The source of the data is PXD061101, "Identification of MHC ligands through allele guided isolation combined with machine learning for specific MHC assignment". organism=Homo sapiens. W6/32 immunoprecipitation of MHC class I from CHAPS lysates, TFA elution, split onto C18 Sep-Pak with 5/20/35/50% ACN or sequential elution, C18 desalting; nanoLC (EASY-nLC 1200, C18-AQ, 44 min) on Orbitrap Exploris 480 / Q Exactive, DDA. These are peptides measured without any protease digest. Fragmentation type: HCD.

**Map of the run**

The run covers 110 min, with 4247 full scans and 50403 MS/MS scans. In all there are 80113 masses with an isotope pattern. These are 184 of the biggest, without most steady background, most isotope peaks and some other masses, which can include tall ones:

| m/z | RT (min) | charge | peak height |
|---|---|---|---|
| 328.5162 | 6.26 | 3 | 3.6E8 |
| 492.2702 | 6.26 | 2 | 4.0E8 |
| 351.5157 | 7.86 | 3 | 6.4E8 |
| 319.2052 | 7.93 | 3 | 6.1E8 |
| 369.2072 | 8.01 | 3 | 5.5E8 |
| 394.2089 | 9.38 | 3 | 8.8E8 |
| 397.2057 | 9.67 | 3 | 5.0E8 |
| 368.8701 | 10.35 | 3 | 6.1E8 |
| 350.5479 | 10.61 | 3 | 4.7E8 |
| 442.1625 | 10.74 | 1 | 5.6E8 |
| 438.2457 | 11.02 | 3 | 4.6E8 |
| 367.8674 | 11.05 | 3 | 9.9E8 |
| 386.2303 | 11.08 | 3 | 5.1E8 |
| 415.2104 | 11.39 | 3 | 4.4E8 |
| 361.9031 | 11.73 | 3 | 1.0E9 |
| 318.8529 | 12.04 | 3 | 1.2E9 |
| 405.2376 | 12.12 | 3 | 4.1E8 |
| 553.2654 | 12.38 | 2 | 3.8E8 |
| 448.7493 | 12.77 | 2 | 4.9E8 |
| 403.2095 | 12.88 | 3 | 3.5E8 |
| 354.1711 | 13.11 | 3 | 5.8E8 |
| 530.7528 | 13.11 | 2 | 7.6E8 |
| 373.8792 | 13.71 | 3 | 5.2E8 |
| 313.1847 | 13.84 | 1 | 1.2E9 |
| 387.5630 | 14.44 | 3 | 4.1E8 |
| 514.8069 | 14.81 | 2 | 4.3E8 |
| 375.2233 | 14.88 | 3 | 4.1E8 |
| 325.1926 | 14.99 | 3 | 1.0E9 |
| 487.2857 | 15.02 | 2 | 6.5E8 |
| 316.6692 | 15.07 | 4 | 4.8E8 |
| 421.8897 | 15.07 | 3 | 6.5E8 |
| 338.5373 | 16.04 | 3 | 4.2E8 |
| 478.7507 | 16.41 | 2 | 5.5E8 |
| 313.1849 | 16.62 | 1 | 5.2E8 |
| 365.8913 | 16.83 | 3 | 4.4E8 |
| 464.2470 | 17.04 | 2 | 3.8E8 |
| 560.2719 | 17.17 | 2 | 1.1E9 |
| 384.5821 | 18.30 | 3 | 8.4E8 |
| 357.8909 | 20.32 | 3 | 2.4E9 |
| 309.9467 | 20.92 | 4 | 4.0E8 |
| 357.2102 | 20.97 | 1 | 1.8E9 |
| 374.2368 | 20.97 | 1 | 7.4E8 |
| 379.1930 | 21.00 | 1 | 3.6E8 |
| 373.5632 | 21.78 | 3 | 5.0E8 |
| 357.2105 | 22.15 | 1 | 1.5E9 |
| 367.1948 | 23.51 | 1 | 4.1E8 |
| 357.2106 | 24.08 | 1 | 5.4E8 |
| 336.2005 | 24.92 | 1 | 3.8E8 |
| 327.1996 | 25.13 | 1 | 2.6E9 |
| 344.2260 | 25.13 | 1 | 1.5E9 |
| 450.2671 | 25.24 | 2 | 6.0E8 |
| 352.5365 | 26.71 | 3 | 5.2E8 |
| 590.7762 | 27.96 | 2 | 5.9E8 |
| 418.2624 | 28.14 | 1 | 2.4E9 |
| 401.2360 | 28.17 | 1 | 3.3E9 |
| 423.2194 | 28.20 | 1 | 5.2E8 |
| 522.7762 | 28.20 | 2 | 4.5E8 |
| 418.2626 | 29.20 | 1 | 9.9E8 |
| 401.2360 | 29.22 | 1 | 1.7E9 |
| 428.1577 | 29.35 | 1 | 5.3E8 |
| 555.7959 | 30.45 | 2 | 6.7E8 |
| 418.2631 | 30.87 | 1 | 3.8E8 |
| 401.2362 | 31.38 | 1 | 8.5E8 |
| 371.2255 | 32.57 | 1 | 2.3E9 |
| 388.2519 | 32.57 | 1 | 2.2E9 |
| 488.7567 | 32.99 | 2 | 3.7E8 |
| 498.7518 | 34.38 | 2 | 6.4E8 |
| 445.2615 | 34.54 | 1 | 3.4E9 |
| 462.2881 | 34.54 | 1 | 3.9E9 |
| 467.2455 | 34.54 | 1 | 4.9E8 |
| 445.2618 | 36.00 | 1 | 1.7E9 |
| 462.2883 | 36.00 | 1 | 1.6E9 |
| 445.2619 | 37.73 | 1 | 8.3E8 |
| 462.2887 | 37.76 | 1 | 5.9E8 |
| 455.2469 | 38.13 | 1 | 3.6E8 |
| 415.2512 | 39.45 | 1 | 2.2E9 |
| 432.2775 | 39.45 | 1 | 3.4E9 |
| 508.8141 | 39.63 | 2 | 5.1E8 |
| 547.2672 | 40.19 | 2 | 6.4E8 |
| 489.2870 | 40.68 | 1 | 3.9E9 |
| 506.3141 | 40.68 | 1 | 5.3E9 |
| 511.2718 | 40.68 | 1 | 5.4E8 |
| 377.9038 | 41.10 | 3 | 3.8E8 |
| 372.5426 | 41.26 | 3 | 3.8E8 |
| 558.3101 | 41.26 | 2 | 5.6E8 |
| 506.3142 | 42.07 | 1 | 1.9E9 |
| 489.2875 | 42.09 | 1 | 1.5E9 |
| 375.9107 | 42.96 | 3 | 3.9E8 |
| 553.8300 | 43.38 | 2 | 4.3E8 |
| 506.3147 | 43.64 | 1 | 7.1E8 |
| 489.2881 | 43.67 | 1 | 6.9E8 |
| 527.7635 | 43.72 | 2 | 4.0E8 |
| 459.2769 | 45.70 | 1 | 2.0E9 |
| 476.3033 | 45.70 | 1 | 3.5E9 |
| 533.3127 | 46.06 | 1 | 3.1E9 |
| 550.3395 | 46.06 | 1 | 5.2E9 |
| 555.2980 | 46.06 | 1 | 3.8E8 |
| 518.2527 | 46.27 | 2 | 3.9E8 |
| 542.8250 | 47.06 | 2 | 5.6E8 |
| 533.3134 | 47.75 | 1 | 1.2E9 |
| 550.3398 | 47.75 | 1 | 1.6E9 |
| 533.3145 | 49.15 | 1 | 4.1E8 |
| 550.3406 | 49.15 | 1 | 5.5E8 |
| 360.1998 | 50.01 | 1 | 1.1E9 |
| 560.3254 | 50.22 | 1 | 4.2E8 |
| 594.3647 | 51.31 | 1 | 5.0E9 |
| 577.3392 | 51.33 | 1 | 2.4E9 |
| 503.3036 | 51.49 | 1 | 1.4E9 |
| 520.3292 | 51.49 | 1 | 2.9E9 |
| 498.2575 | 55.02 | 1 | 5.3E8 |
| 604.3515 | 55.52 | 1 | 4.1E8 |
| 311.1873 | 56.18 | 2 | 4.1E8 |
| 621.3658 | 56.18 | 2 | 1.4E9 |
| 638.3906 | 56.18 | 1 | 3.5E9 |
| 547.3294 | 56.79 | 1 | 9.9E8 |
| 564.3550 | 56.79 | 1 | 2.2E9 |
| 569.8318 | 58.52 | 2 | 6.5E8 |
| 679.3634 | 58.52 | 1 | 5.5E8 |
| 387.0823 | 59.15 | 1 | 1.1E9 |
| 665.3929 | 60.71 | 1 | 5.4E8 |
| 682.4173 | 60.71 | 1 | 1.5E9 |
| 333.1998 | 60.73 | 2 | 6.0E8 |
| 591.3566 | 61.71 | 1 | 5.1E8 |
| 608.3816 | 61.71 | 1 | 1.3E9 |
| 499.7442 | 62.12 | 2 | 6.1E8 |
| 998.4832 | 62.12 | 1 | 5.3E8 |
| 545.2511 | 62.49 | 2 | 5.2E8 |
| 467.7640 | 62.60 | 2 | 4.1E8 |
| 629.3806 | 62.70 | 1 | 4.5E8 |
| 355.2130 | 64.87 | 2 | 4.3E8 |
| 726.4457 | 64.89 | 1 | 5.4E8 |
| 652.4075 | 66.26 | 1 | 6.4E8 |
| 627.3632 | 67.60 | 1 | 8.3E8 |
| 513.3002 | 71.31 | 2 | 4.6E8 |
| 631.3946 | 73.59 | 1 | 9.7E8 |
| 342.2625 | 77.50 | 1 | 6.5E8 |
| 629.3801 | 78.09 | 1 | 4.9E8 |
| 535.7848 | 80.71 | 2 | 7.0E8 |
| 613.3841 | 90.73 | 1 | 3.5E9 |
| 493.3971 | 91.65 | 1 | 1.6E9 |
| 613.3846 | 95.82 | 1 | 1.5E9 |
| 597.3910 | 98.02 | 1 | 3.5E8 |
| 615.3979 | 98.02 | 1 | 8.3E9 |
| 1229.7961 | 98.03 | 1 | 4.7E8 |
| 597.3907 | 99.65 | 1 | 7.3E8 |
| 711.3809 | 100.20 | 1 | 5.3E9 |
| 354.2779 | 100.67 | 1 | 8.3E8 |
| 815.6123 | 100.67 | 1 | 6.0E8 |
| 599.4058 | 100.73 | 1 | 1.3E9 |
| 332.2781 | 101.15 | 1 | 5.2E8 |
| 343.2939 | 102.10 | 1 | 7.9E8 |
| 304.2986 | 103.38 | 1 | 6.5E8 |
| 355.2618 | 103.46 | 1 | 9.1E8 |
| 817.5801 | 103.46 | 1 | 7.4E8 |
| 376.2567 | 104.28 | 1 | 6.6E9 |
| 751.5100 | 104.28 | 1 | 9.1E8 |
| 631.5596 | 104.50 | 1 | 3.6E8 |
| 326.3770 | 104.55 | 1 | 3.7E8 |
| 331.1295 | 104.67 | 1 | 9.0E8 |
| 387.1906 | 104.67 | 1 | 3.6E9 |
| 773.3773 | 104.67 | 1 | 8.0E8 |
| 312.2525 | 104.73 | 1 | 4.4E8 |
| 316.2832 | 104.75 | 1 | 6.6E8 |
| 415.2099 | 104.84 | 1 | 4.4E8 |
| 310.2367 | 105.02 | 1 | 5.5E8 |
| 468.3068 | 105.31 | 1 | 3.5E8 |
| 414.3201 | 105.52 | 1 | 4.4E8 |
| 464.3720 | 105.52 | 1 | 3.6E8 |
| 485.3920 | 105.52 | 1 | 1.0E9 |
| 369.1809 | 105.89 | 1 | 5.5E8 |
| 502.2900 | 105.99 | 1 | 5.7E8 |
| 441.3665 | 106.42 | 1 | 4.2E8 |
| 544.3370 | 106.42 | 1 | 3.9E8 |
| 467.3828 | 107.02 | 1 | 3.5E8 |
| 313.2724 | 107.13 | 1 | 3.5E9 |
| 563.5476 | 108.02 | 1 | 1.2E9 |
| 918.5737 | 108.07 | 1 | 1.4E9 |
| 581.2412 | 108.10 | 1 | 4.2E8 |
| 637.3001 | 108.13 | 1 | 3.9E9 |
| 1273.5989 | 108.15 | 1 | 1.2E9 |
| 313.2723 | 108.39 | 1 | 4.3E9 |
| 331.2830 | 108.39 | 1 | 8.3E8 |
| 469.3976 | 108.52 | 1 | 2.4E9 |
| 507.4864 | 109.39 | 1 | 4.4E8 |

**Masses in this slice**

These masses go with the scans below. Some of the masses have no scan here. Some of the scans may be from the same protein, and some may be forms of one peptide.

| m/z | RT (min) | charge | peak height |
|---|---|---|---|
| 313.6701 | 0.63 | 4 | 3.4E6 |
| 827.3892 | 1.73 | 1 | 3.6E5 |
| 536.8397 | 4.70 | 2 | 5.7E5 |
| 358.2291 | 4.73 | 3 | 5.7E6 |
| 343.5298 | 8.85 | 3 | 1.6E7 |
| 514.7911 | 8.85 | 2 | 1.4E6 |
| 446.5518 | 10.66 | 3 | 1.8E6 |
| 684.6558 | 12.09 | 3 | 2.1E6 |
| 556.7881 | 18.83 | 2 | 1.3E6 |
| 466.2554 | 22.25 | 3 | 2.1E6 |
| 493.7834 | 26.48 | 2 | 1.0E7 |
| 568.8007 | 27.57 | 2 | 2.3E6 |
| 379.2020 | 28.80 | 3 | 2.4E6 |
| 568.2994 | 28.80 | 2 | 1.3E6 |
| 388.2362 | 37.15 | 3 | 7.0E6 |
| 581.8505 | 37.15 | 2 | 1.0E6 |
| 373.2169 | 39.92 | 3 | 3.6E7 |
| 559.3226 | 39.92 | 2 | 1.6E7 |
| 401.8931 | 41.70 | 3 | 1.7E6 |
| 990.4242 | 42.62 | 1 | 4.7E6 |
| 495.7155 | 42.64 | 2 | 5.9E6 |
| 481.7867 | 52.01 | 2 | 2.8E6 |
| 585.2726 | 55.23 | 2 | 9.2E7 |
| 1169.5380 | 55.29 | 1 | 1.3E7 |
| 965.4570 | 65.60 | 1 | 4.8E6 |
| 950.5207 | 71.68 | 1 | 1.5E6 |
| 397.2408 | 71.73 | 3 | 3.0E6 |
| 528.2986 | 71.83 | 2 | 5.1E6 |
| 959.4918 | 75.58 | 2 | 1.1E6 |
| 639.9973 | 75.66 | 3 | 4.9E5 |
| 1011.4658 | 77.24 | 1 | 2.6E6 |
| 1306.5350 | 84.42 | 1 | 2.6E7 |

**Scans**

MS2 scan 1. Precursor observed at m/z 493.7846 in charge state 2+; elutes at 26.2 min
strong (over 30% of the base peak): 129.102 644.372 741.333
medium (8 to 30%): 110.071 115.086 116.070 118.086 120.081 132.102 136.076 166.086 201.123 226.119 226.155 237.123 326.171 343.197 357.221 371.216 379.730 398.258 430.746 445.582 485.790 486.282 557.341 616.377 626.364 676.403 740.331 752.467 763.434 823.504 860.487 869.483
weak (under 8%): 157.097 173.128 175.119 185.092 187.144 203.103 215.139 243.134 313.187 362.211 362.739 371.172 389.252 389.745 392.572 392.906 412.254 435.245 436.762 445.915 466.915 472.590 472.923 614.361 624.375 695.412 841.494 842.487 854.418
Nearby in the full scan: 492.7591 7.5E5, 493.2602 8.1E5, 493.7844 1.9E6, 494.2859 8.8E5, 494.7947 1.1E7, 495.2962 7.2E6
Peak annotations:
118.086 y(1)
343.197 y(3)
201.123 b(2)
357.221 b(3)
557.341 b(5)
644.372 b(6)
371.216 b(7)²⁺
869.483 b(8)
435.245 b(8)²⁺
326.171 y(3)-NH3
626.364 b(6)-H2O
362.211 b(7)-H2O²⁺
173.128 a(2)
616.377 a(6)
Proposed peptide: VTRISSPQV (confident)
Protein: Wee1-like protein kinase (WEE1, P30291)

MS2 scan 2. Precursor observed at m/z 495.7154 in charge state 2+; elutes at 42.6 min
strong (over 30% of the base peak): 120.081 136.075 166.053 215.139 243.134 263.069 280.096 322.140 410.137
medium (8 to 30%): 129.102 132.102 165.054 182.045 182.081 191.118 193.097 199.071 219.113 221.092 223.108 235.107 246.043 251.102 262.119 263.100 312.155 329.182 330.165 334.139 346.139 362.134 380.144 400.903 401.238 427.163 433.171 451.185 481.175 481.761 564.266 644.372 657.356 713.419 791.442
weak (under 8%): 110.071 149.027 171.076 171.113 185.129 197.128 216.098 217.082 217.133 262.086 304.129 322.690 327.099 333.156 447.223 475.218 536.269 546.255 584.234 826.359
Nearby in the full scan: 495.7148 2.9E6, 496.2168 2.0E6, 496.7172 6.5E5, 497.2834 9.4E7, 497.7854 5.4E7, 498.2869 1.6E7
Peak annotations:
166.053 y(1)
280.096 y(2)
427.163 y(3)
243.134 b(2)
330.165 b(3)
564.266 b(5)
216.098 y(2)-CH4SO
262.086 y(2)-H2O
263.069 y(2)-NH3
410.137 y(3)-NH3
481.175 y(4)-NH3
312.155 b(3)-H2O
475.218 b(4)-H2O
546.255 b(5)-H2O
215.139 a(2)
536.269 a(5)
191.118 internal AF-CO
199.071 internal ES-H2O
217.082 internal ES
219.113 internal AF
223.108 internal SY-CO
235.107 internal YA
251.102 internal SY
262.119 internal FN
304.129 internal SYA-H2O
322.140 internal SYA
333.156 internal AFN
362.134 internal ESY-H2O
380.144 internal ESY
451.185 internal ESYA
120.081 imm F
136.075 imm Y
Proposed peptide: LESYAFNM(ox) (probable)
Protein: Heat shock cognate 71 kDa protein (HSPA8, P11142) (or a close relative)

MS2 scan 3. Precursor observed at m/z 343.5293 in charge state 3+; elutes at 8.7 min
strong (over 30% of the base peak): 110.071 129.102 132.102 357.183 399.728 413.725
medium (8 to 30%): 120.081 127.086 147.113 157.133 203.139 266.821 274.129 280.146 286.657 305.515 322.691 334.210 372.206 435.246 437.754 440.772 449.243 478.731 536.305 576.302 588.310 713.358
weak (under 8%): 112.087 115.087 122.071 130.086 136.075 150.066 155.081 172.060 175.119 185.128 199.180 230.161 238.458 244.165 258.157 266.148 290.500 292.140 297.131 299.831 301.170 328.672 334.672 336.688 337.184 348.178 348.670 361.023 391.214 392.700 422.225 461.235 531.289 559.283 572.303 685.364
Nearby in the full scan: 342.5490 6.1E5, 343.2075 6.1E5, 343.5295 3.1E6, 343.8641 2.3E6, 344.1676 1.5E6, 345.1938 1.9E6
Peak annotations:
132.102 y(1)
203.139 y(2)
437.754 y(7)²⁺
155.081 b(2)
292.140 b(3)
576.302 b(5)
713.358 b(6)
357.183 b(6)²⁺
413.725 b(7)²⁺
449.243 b(8)²⁺
185.128 y(2)-H2O
274.129 b(3)-H2O
348.178 b(6)-H2O²⁺
348.670 b(6)-NH3²⁺
127.086 a(2)
685.364 a(6)
422.225 internal HQR
559.283 internal HQRH
110.071 imm H
112.087 imm R-NH3
Proposed peptide: GPHQRHIAL (confident)
Protein: DNA-directed RNA polymerase I subunit RPA43 (POLR1F, Q3B726)

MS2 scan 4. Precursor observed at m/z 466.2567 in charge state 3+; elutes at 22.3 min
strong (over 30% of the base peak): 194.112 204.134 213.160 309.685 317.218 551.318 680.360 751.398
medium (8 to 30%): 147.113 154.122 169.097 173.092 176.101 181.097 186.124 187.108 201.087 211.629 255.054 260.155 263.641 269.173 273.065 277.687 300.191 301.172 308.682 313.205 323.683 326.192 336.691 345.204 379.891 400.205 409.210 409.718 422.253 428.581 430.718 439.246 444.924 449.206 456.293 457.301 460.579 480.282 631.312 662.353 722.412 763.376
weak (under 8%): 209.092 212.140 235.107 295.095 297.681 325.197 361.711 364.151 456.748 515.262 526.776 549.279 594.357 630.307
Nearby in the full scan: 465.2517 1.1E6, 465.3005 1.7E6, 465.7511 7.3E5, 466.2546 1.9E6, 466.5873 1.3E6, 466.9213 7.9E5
Peak annotations:
147.113 y(1)
204.134 y(2)
317.218 y(3)
480.282 y(4)
551.318 y(5)
680.360 y(6)
751.398 y(7)
323.683 b(5)²⁺
186.124 y(2)-H2O
187.108 y(2)-NH3
300.191 y(3)-NH3
662.353 y(6)-H2O
212.140 b(2)-CH4SO
515.262 b(4)-H2O
444.924 precursor-CH4SO³⁺
460.579 precursor-NH3³⁺
364.151 internal EAY
Proposed peptide: KM(ox)KEIAEAYLGK (confident)
Protein: Heat shock cognate 71 kDa protein (HSPA8, P11142)

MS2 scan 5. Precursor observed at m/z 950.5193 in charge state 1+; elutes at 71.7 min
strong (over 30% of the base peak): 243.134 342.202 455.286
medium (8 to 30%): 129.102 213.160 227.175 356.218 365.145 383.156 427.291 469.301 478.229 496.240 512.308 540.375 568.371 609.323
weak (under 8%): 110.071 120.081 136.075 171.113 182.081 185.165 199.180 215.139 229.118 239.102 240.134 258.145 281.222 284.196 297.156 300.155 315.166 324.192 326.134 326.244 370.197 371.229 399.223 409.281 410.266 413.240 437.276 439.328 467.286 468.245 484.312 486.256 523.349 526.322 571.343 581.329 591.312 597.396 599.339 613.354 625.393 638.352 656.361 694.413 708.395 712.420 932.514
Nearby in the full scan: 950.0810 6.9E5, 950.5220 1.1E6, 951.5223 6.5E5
Peak annotations:
182.081 y(1)
239.102 y(2)
326.134 y(3)
383.156 y(4)
496.240 y(5)
609.323 y(6)
708.395 y(7)
243.134 b(2)
342.202 b(3)
455.286 b(4)
568.371 b(5)
625.393 b(6)
712.420 b(7)
365.145 y(4)-H2O
478.229 y(5)-H2O
591.312 y(6)-H2O
437.276 b(4)-H2O
694.413 b(7)-H2O
215.139 a(2)
427.291 a(4)
540.375 a(5)
597.396 a(6)
932.514 precursor-H2O
171.113 internal IG
185.165 internal VL-CO
199.180 internal LI-CO
213.160 internal VL
227.175 internal LI
229.118 internal EV
240.134 internal IGS-H2O
258.145 internal IGS
284.196 internal LIG
315.166 internal IGSG
326.244 internal VLI
371.229 internal LIGS
136.075 imm Y
Proposed peptide: LEVLIGSGY (confident)
Protein: SRSF protein kinase 1 (SRPK1, Q96SB4)

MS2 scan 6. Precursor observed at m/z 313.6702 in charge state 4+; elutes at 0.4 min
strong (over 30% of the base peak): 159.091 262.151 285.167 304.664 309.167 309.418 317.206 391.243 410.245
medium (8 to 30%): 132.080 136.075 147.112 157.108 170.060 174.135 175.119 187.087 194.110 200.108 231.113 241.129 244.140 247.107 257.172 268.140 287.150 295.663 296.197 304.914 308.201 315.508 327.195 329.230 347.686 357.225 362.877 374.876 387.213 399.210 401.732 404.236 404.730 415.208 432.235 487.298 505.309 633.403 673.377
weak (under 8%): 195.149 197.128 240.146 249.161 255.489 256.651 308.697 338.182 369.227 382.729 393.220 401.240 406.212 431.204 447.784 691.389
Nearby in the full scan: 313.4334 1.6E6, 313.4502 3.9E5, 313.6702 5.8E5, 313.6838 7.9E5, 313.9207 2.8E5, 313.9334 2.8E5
Peak annotations:
175.119 y(1)
262.151 y(2)
399.210 y(3)
200.108 y(3)²⁺
256.651 y(4)²⁺
338.182 y(5)²⁺
374.876 y(8)³⁺
157.108 y(1)-H2O
244.140 y(2)-H2O
393.220 y(6)-H2O²⁺
431.204 b(3)-H2O
309.167 precursor-H2O⁴⁺
136.075 imm Y
309.418 precursor-H2O⁴⁺ isotope
Proposed peptide: EYRKYIHSR (confident)
Protein: Rho-related BTB domain-containing protein 3 (RHOBTB3, O94955)

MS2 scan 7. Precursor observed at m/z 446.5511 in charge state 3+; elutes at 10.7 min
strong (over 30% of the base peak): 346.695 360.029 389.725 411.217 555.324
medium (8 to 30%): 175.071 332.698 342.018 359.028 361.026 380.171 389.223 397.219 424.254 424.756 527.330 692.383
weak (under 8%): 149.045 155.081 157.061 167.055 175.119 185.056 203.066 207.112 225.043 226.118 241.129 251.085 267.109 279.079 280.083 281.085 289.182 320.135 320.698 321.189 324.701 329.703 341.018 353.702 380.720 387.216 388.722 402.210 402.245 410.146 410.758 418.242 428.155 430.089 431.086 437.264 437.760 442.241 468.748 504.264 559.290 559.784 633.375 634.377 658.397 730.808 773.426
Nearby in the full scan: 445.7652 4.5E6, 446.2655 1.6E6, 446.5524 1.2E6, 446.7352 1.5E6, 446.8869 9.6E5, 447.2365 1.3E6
Peak annotations:
175.119 y(1)
402.245 y(3)
658.397 y(5)
329.703 y(5)²⁺
773.426 y(6)
387.216 y(6)²⁺
468.748 y(7)²⁺
504.264 y(8)²⁺
321.189 y(5)-NH3²⁺
Proposed peptide: NESAYDQKNIR (probable)
Protein: Transcription factor Dp-1 (TFDP1, Q14186)

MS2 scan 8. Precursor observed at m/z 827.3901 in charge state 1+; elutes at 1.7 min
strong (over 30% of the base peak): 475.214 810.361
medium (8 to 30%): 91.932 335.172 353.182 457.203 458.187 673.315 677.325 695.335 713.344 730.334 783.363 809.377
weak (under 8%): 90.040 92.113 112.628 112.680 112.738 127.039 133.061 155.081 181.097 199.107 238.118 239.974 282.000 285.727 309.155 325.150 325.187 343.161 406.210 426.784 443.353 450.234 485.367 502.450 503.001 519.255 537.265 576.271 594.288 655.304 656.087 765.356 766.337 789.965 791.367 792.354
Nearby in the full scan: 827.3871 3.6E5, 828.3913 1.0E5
Peak annotations:
133.061 y(1)
475.214 y(5)
673.315 y(7)
730.334 y(8)
155.081 b(2)
353.182 b(4)
450.234 b(5)
537.265 b(6)
594.288 b(7)
695.335 b(8)
457.203 y(5)-H2O
458.187 y(5)-NH3
655.304 y(7)-H2O
335.172 b(4)-H2O
519.255 b(6)-H2O
677.325 b(8)-H2O
325.187 a(4)
809.377 precursor-H2O
810.361 precursor-NH3
181.097 internal PT-H2O
199.107 internal PT
343.161 internal TPSG
Proposed peptide: PGPTPSGTN (confident)
Protein: Protein transport protein Sec61 subunit beta (SEC61B, P60468)

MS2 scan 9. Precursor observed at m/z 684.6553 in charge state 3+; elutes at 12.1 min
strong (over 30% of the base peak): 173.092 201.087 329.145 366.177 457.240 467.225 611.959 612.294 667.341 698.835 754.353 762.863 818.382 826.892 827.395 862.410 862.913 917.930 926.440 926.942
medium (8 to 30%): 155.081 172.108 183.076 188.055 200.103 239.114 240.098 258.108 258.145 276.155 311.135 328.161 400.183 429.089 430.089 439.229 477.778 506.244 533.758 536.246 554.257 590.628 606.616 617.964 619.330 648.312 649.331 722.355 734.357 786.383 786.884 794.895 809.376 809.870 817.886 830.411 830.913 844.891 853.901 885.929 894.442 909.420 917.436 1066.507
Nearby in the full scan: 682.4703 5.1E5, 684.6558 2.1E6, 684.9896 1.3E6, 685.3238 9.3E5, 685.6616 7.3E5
Peak annotations: no ion series assigned
Proposed peptide: no peptide assigned

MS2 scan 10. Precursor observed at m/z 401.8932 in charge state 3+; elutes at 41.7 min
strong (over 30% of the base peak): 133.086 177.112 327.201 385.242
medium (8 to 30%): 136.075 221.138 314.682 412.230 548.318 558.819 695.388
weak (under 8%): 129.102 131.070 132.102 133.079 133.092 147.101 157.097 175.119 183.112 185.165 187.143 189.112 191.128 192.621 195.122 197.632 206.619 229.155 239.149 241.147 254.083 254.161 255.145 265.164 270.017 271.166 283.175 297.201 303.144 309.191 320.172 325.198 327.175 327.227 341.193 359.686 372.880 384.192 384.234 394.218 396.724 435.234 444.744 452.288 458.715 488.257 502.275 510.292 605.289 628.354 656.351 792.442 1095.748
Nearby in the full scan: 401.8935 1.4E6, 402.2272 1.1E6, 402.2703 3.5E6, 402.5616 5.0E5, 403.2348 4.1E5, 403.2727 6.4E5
Peak annotations:
132.102 y(1)
229.155 y(2)
548.318 y(4)
695.388 y(5)
792.442 y(6)
396.724 y(6)²⁺
510.292 y(8)²⁺
558.819 y(9)²⁺
372.880 y(9)³⁺
341.193 b(3)
412.230 b(4)
206.619 b(4)²⁺
255.145 b(5)²⁺
656.351 b(6)
488.257 b(8)²⁺
394.218 b(4)-H2O
157.097 a(2)
384.234 a(4)
628.354 a(6)
325.198 internal PRA
136.075 imm Y
Proposed peptide: SPRAPFYRPL (confident)
Protein: RCC1 domain-containing protein 1 (RCCD1, A6NED2)

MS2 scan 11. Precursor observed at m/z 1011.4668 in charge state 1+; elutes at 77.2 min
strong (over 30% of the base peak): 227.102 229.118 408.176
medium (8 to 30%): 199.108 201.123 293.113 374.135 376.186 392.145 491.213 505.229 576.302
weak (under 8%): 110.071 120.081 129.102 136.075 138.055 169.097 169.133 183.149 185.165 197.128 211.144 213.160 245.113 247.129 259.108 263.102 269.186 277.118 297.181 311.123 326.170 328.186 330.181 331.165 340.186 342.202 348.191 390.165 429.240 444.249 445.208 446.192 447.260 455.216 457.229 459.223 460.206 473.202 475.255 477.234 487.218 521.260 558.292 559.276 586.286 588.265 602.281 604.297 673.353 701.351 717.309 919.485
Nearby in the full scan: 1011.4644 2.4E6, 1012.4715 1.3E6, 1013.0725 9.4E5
Peak annotations:
311.123 y(2)
408.176 y(3)
521.260 y(4)
229.118 b(2)
376.186 b(3)
491.213 b(4)
604.297 b(5)
701.351 b(6)
293.113 y(2)-H2O
390.165 y(3)-H2O
473.202 b(4)-H2O
586.286 b(5)-H2O
201.123 a(2)
348.191 a(3)
576.302 a(5)
673.353 a(6)
183.149 internal LP-CO
199.108 internal PE-CO
211.144 internal LP
227.102 internal PE
259.108 internal EF-H2O
263.102 internal FD
277.118 internal EF
326.170 internal DLP
340.186 internal LPE
374.135 internal EFD-H2O
392.145 internal EFD
455.216 internal DLPE
505.229 internal EFDL
120.081 imm F
136.075 imm Y
Proposed peptide: VEFDLPEY (confident)
Protein: Sorting nexin-30 (SNX30, Q5VWJ9)

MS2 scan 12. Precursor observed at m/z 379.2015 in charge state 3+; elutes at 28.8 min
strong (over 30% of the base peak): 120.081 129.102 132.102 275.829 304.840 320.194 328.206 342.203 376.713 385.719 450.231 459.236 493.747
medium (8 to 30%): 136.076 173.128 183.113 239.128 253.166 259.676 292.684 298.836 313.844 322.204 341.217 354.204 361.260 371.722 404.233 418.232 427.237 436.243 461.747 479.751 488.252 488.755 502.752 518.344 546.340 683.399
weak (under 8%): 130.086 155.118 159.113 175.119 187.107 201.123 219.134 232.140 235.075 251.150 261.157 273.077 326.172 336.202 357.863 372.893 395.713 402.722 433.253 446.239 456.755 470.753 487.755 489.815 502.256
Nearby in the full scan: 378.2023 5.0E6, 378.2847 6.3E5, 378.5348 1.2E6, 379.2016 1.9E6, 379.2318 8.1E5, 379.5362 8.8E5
Peak annotations:
132.102 y(1)
219.134 y(2)
433.253 b(3)
546.340 b(4)
683.399 b(5)
342.203 b(5)²⁺
385.719 b(6)²⁺
459.236 b(7)²⁺
502.752 b(8)²⁺
201.123 y(2)-H2O
253.166 b(2)-NH3
376.713 b(6)-H2O²⁺
450.231 b(7)-H2O²⁺
493.747 b(8)-H2O²⁺
518.344 a(4)
136.076 imm Y
Proposed peptide: LRYIHSM(ox)SL (confident)
Protein: Wee1-like protein kinase (WEE1, P30291)

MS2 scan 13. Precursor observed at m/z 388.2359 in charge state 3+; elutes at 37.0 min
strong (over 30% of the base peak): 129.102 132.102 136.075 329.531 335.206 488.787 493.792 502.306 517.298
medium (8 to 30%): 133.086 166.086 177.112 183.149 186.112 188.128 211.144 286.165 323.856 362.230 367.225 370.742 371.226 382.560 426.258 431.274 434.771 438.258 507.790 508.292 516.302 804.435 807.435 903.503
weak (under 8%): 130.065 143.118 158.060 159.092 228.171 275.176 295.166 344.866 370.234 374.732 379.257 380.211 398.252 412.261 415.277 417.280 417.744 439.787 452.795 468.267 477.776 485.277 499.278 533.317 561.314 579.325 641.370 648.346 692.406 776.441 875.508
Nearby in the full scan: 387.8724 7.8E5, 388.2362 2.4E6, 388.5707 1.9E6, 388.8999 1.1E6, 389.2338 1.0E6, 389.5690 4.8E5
Peak annotations:
132.102 y(1)
295.166 y(2)
579.325 y(4)
692.406 y(5)
807.435 y(6)
468.267 y(7)²⁺
228.171 b(2)
370.742 b(6)²⁺
434.771 b(7)²⁺
516.302 b(8)²⁺
561.314 y(4)-H2O
211.144 b(2)-NH3
362.230 b(6)-NH3²⁺
426.258 b(7)-NH3²⁺
507.790 b(8)-NH3²⁺
382.560 precursor-NH3³⁺
398.252 internal LRQ
136.075 imm Y
Proposed peptide: KVKDLRQYL (confident)
Protein: E3 ubiquitin-protein ligase RNF34 (RNF34, Q969K3)

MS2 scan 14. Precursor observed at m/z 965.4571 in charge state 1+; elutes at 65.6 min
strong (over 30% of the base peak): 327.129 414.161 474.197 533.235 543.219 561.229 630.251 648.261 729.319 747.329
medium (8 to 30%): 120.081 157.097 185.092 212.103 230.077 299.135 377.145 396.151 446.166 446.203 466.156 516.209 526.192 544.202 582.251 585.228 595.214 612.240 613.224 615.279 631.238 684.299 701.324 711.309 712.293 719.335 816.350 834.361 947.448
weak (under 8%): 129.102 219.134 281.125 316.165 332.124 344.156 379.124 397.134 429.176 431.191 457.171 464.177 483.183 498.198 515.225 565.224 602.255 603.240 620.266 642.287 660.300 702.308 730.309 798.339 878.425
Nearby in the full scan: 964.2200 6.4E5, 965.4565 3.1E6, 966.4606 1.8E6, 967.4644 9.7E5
Peak annotations:
219.134 y(2)
878.425 y(8)
185.092 b(2)
299.135 b(3)
414.161 b(4)
561.229 b(5)
648.261 b(6)
747.329 b(7)
834.361 b(8)
396.151 b(4)-H2O
397.134 b(4)-NH3
543.219 b(5)-H2O
544.202 b(5)-NH3
630.251 b(6)-H2O
631.238 b(6)-NH3
729.319 b(7)-H2O
730.309 b(7)-NH3
816.350 b(8)-H2O
157.097 a(2)
533.235 a(5)
620.266 a(6)
719.335 a(7)
947.448 precursor-H2O
212.103 internal PN
230.077 internal ND
327.129 internal PND
377.145 internal NDF
464.177 internal NDFS
474.197 internal PNDF
660.300 internal PNDFSV
120.081 imm F
Proposed peptide: SPNDFSVSL (confident)
Protein: SH2/SH3 adapter protein NCK1 (NCK1, P16333)

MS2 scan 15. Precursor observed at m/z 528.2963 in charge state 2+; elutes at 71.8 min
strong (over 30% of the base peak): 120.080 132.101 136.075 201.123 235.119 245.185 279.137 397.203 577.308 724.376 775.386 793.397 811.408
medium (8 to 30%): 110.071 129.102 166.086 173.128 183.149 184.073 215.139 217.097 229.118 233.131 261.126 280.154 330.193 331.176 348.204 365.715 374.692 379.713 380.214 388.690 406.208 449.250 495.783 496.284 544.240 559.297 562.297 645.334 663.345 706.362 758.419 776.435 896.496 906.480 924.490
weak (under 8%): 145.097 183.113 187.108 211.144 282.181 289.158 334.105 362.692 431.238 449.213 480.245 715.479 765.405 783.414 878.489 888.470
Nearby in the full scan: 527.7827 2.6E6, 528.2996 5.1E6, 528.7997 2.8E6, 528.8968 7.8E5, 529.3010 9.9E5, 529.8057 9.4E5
Peak annotations:
132.101 y(1)
245.185 y(2)
235.119 b(2)
348.204 b(3)
449.250 b(4)
577.308 b(5)
289.158 b(5)²⁺
724.376 b(6)
362.692 b(6)²⁺
811.408 b(7)
406.208 b(7)²⁺
924.490 b(8)
330.193 b(3)-H2O
431.238 b(4)-H2O
559.297 b(5)-H2O
280.154 b(5)-H2O²⁺
706.362 b(6)-H2O
793.397 b(7)-H2O
397.203 b(7)-H2O²⁺
906.480 b(8)-H2O
783.414 a(7)
896.496 a(8)
173.128 internal SL-CO
183.113 internal SL-H2O
183.149 internal PI-CO
201.123 internal SL
211.144 internal PI
215.139 internal IT
110.071 imm H
120.080 imm F
Proposed peptide: HPITQFSLL (confident)
Protein: Vacuolar protein sorting-associated protein 8 homolog (VPS8, Q8N3P4)

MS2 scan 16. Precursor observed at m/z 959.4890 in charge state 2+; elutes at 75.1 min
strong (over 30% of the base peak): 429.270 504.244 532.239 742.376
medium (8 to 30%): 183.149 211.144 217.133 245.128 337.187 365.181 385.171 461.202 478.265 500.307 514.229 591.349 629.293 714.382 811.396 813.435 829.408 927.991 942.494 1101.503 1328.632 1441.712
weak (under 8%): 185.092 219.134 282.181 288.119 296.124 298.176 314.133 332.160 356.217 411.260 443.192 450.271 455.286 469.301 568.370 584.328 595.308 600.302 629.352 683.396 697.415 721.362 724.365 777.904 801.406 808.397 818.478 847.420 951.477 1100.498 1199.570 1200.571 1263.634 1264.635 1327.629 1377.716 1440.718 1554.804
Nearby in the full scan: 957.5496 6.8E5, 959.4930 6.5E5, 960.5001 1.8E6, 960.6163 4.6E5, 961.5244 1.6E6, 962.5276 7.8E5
Peak annotations:
808.397 y(7)
1100.498 y(9)
1199.570 y(10)
1327.629 y(11)
1440.718 y(12)
365.181 b(4)
478.265 b(5)
591.349 b(6)
818.478 b(8)
1263.634 y(11)-CH4SO
337.187 a(4)
450.271 a(5)
Proposed peptide: (pyro)-QPGVLIQVYEGERAM(ox)TK (probable)
Protein: Heat shock cognate 71 kDa protein (HSPA8, P11142) (or a close relative)

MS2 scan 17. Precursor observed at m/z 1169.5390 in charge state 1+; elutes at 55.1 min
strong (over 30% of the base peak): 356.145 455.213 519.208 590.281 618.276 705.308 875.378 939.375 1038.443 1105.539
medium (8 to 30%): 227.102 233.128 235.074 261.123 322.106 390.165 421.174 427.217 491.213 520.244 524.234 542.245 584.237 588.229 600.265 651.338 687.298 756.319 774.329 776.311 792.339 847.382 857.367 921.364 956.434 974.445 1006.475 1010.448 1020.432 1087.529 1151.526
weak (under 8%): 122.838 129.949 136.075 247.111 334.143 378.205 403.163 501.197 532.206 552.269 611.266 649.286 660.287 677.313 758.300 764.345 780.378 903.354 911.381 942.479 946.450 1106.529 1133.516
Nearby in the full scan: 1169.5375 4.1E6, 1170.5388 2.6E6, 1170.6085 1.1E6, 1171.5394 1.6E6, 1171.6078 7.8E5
Peak annotations:
378.205 y(3)
552.269 y(5)
651.338 y(6)
780.378 y(7)
1006.475 y(9)
261.123 b(2)
390.165 b(3)
519.208 b(4)
618.276 b(5)
705.308 b(6)
792.339 b(7)
939.375 b(8)
1038.443 b(9)
942.479 y(9)-CH4SO
600.265 b(5)-H2O
687.298 b(6)-H2O
774.329 b(7)-H2O
875.378 b(8)-CH4SO
921.364 b(8)-H2O
974.445 b(9)-CH4SO
1020.432 b(9)-H2O
233.128 a(2)
491.213 a(4)
590.281 a(5)
677.313 a(6)
764.345 a(7)
911.381 a(8)
1010.448 a(9)
1105.539 precursor-CH4SO
1151.526 precursor-H2O
227.102 internal PE
235.074 internal SM(ox)
247.111 internal M(ox)V
322.106 internal SSM(ox)
334.143 internal SM(ox)V
356.145 internal PEE
421.174 internal VSSM(ox)
455.213 internal PEEV
542.245 internal PEEVS
136.075 imm Y
Proposed peptide: YPEEVSSM(ox)VL (confident)
Protein: Heat shock cognate 71 kDa protein (HSPA8, P11142)

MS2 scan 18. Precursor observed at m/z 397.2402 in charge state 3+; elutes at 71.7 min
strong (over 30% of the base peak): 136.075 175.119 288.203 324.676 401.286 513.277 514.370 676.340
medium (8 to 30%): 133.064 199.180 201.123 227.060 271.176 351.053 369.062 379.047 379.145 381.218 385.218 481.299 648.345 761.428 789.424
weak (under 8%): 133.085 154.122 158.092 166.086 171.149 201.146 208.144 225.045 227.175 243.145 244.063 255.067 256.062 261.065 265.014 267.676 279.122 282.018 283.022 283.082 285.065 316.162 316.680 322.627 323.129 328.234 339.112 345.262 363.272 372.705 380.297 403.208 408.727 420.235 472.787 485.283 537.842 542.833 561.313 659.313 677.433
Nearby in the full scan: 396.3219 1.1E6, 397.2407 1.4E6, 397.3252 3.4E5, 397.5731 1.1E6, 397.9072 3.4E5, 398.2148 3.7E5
Peak annotations:
175.119 y(1)
288.203 y(2)
401.286 y(3)
201.146 y(3)²⁺
514.370 y(4)
677.433 y(5)
481.299 y(7)²⁺
537.842 y(8)²⁺
385.218 b(3)
513.277 b(4)
676.340 b(5)
789.424 b(6)
158.092 y(1)-NH3
271.176 y(2)-NH3
472.787 y(7)-NH3²⁺
659.313 b(5)-NH3
201.123 a(2)
485.283 a(4)
648.345 a(5)
761.428 a(6)
199.180 internal LI-CO
227.175 internal LI
561.313 internal LRQY
136.075 imm Y
Proposed peptide: DLRQYLILR (confident)
Protein: E3 ubiquitin-protein ligase RNF34 (RNF34, Q969K3)

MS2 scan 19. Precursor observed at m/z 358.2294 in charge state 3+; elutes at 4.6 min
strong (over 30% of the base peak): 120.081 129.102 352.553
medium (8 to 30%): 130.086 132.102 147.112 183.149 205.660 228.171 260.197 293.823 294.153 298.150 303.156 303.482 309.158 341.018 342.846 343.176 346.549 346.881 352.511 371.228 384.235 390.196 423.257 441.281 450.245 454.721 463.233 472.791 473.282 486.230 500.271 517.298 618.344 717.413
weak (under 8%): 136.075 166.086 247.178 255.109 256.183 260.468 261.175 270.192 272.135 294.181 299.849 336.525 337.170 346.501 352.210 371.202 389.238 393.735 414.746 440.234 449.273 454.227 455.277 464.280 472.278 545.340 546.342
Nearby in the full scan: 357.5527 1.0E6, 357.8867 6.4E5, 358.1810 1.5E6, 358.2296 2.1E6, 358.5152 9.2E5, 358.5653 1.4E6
Peak annotations:
147.112 y(1)
260.197 y(2)
389.238 y(3)
517.298 y(4)
618.344 y(5)
717.413 y(6)
423.257 y(7)²⁺
472.791 y(8)²⁺
228.171 b(2)
129.102 y(1)-H2O
130.086 y(1)-NH3
371.228 y(3)-H2O
500.271 y(4)-NH3
414.746 y(7)-NH3²⁺
464.280 y(8)-NH3²⁺
455.277 b(8)-NH3²⁺
352.553 precursor-NH3³⁺
Proposed peptide: KVKVTQELK (confident)
Protein: F-BAR and double SH3 domains protein 2 (FCHSD2, O94868)

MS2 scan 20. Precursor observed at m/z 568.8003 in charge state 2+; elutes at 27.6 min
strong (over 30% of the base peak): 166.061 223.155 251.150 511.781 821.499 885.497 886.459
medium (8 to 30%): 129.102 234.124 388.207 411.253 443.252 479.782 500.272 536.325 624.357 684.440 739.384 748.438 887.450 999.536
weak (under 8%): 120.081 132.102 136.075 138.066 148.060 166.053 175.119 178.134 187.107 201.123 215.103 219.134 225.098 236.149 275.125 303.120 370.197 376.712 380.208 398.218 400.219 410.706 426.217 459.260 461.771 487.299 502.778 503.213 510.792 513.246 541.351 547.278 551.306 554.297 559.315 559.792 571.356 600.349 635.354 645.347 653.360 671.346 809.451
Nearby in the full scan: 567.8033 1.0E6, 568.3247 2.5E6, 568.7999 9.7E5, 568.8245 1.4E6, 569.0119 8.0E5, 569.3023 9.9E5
Peak annotations:
175.119 y(1)
487.299 y(4)
624.357 y(5)
739.384 y(6)
370.197 y(6)²⁺
886.459 y(7)
999.536 y(8)
500.272 y(8)²⁺
251.150 b(2)
398.218 b(3)
513.246 b(4)
380.208 b(3)-H2O
223.155 a(2)
559.792 precursor-H2O²⁺
120.081 imm F
Proposed peptide: HLFDHVVNR (confident)
Protein: Unconventional myosin-VI (MYO6, Q9UM54)

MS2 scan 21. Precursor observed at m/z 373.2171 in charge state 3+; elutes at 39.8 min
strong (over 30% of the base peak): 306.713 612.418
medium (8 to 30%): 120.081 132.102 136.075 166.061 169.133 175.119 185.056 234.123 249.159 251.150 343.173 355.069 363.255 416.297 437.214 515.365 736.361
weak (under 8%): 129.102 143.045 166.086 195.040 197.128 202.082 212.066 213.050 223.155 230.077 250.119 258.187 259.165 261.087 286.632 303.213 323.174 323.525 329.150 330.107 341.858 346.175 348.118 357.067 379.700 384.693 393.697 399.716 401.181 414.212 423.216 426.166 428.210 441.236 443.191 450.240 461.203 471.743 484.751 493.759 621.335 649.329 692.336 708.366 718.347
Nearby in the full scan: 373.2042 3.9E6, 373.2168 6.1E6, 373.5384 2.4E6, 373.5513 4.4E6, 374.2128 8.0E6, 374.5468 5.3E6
Peak annotations:
175.119 y(1)
303.213 y(2)
416.297 y(3)
515.365 y(4)
258.187 y(4)²⁺
612.418 y(5)
306.713 y(5)²⁺
363.255 y(6)²⁺
230.077 b(2)
212.066 b(2)-H2O
213.050 b(2)-NH3
202.082 a(2)
169.133 internal PV-CO
197.128 internal PV
136.075 imm Y
Proposed peptide: DNYIPVIKR (confident)
Protein: Rho-related BTB domain-containing protein 3 (RHOBTB3, O94955)

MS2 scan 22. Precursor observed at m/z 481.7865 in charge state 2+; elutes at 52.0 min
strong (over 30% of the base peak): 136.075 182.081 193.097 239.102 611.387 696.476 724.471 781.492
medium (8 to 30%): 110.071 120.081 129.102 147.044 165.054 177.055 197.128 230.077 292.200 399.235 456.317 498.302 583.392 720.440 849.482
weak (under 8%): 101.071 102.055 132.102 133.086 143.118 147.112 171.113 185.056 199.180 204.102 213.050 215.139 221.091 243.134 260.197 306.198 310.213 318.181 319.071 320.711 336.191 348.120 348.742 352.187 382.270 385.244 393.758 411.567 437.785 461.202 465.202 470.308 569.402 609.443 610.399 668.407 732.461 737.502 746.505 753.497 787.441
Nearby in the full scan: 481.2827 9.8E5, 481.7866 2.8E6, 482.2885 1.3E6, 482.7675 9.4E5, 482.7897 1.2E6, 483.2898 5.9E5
Peak annotations:
182.081 y(1)
239.102 y(2)
352.187 y(3)
720.440 y(6)
849.482 y(7)
243.134 b(2)
399.235 b(3)
498.302 b(4)
611.387 b(5)
306.198 b(5)²⁺
724.471 b(6)
781.492 b(7)
221.091 y(2)-H2O
215.139 a(2)
470.308 a(4)
583.392 a(5)
696.476 a(6)
753.497 a(7)
143.118 internal IG-CO
171.113 internal IG
102.055 imm E
136.075 imm Y
Proposed peptide: LERVIIGY (confident)
Protein: TELO2-interacting protein 2 (TTI2, Q6NXR4)

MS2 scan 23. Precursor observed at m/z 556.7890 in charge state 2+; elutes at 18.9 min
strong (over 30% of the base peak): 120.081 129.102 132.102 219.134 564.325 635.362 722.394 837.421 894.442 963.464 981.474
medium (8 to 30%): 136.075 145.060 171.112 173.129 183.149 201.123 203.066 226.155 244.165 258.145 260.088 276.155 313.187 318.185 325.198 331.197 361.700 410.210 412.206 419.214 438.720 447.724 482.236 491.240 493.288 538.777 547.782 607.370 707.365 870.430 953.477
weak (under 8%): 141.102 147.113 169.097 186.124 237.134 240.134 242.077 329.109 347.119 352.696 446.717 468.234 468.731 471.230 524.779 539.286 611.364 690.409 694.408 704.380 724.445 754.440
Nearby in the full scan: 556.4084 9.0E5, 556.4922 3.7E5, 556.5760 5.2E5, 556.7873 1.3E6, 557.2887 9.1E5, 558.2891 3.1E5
Peak annotations:
132.102 y(1)
219.134 y(2)
276.155 y(3)
169.097 b(2)
325.198 b(3)
493.288 b(5)
564.325 b(6)
635.362 b(7)
318.185 b(7)²⁺
722.394 b(8)
361.700 b(8)²⁺
837.421 b(9)
419.214 b(9)²⁺
894.442 b(10)
447.724 b(10)²⁺
981.474 b(11)
491.240 b(11)²⁺
201.123 y(2)-H2O
258.145 y(3)-H2O
704.380 b(8)-H2O
352.696 b(8)-H2O²⁺
410.210 b(9)-H2O²⁺
438.720 b(10)-H2O²⁺
963.464 b(11)-H2O
482.236 b(11)-H2O²⁺
141.102 a(2)
607.370 a(7)
953.477 a(11)
547.782 precursor-H2O²⁺
145.060 internal GS
203.066 internal SD
240.134 internal PAA
242.077 internal SDG-H2O
260.088 internal SDG
347.119 internal SDGS
Proposed peptide: APRPAAASDGSL (confident)
Protein: DNA-directed RNA polymerase I subunit RPA43 (POLR1F, Q3B726)

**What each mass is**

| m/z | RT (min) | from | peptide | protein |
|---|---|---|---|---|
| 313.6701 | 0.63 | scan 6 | EYRKYIHSR | RHOBTB3 |
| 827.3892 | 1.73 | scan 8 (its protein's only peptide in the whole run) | PGPTPSGTN | SEC61B (rests on one peptide) |
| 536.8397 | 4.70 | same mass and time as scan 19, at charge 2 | KVKVTQELK | FCHSD2 |
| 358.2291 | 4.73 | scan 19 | KVKVTQELK | FCHSD2 |
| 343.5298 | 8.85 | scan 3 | GPHQRHIAL | POLR1F |
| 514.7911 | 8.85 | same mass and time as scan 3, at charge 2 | GPHQRHIAL | POLR1F |
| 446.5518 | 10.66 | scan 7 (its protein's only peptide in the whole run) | NESAYDQKNIR | TFDP1 (rests on one peptide) |
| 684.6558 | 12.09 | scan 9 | unknown | - |
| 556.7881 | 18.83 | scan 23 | APRPAAASDGSL | POLR1F |
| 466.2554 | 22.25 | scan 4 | KM(ox)KEIAEAYLGK | HSPA8 |
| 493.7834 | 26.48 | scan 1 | VTRISSPQV | WEE1 |
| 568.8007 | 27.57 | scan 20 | HLFDHVVNR | MYO6 |
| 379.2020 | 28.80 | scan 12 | LRYIHSM(ox)SL | WEE1 |
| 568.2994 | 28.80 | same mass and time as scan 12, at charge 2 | LRYIHSM(ox)SL | WEE1 |
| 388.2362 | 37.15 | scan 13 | KVKDLRQYL | RNF34 |
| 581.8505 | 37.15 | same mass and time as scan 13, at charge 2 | KVKDLRQYL | RNF34 |
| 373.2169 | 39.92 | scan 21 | DNYIPVIKR | RHOBTB3 |
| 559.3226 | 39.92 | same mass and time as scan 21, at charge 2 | DNYIPVIKR | RHOBTB3 |
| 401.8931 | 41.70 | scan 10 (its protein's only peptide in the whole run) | SPRAPFYRPL | RCCD1 (rests on one peptide) |
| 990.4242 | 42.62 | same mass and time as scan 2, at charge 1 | LESYAFNM(ox) | HSPA8 (or a close relative) |
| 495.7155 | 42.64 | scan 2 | LESYAFNM(ox) | HSPA8 (or a close relative) |
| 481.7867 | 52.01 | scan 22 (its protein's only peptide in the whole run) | LERVIIGY | TTI2 (rests on one peptide) |
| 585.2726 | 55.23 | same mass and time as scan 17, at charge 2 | YPEEVSSM(ox)VL | HSPA8 |
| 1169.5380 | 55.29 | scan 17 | YPEEVSSM(ox)VL | HSPA8 |
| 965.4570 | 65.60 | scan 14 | SPNDFSVSL | NCK1 |
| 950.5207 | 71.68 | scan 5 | LEVLIGSGY | SRPK1 |
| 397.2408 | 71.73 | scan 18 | DLRQYLILR | RNF34 |
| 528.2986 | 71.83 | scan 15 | HPITQFSLL | VPS8 |
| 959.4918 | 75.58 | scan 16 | (pyro)-QPGVLIQVYEGERAM(ox)TK | HSPA8 (or a close relative) |
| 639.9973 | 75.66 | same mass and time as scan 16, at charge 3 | (pyro)-QPGVLIQVYEGERAM(ox)TK | HSPA8 (or a close relative) |
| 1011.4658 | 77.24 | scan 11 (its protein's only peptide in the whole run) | VEFDLPEY | SNX30 (rests on one peptide) |
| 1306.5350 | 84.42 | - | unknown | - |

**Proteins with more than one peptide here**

- Scans 1 and 12: 2 peptides of Wee1-like protein kinase (WEE1, P30291). These scans cover residues 414-422 and 467-475 of its 646 residues.
- Scans 2, 4, 16 and 17: 4 peptides of Heat shock cognate 71 kDa protein (HSPA8, P11142). These scans cover residues 115-124, 126-137, 435-451 and 542-549 of its 646 residues. 2 of the peptides could also come from a close relative.
- Scans 3 and 23: 2 peptides of DNA-directed RNA polymerase I subunit RPA43 (POLR1F, Q3B726). These scans cover residues 8-19 and 51-59 of its 338 residues.
- Scans 6 and 21: 2 peptides of Rho-related BTB domain-containing protein 3 (RHOBTB3, O94955). These scans cover residues 113-121 and 596-604 of its 611 residues.
- Scans 13 and 18: 2 peptides of E3 ubiquitin-protein ligase RNF34 (RNF34, Q969K3). These scans cover residues 119-130 of its 372 residues.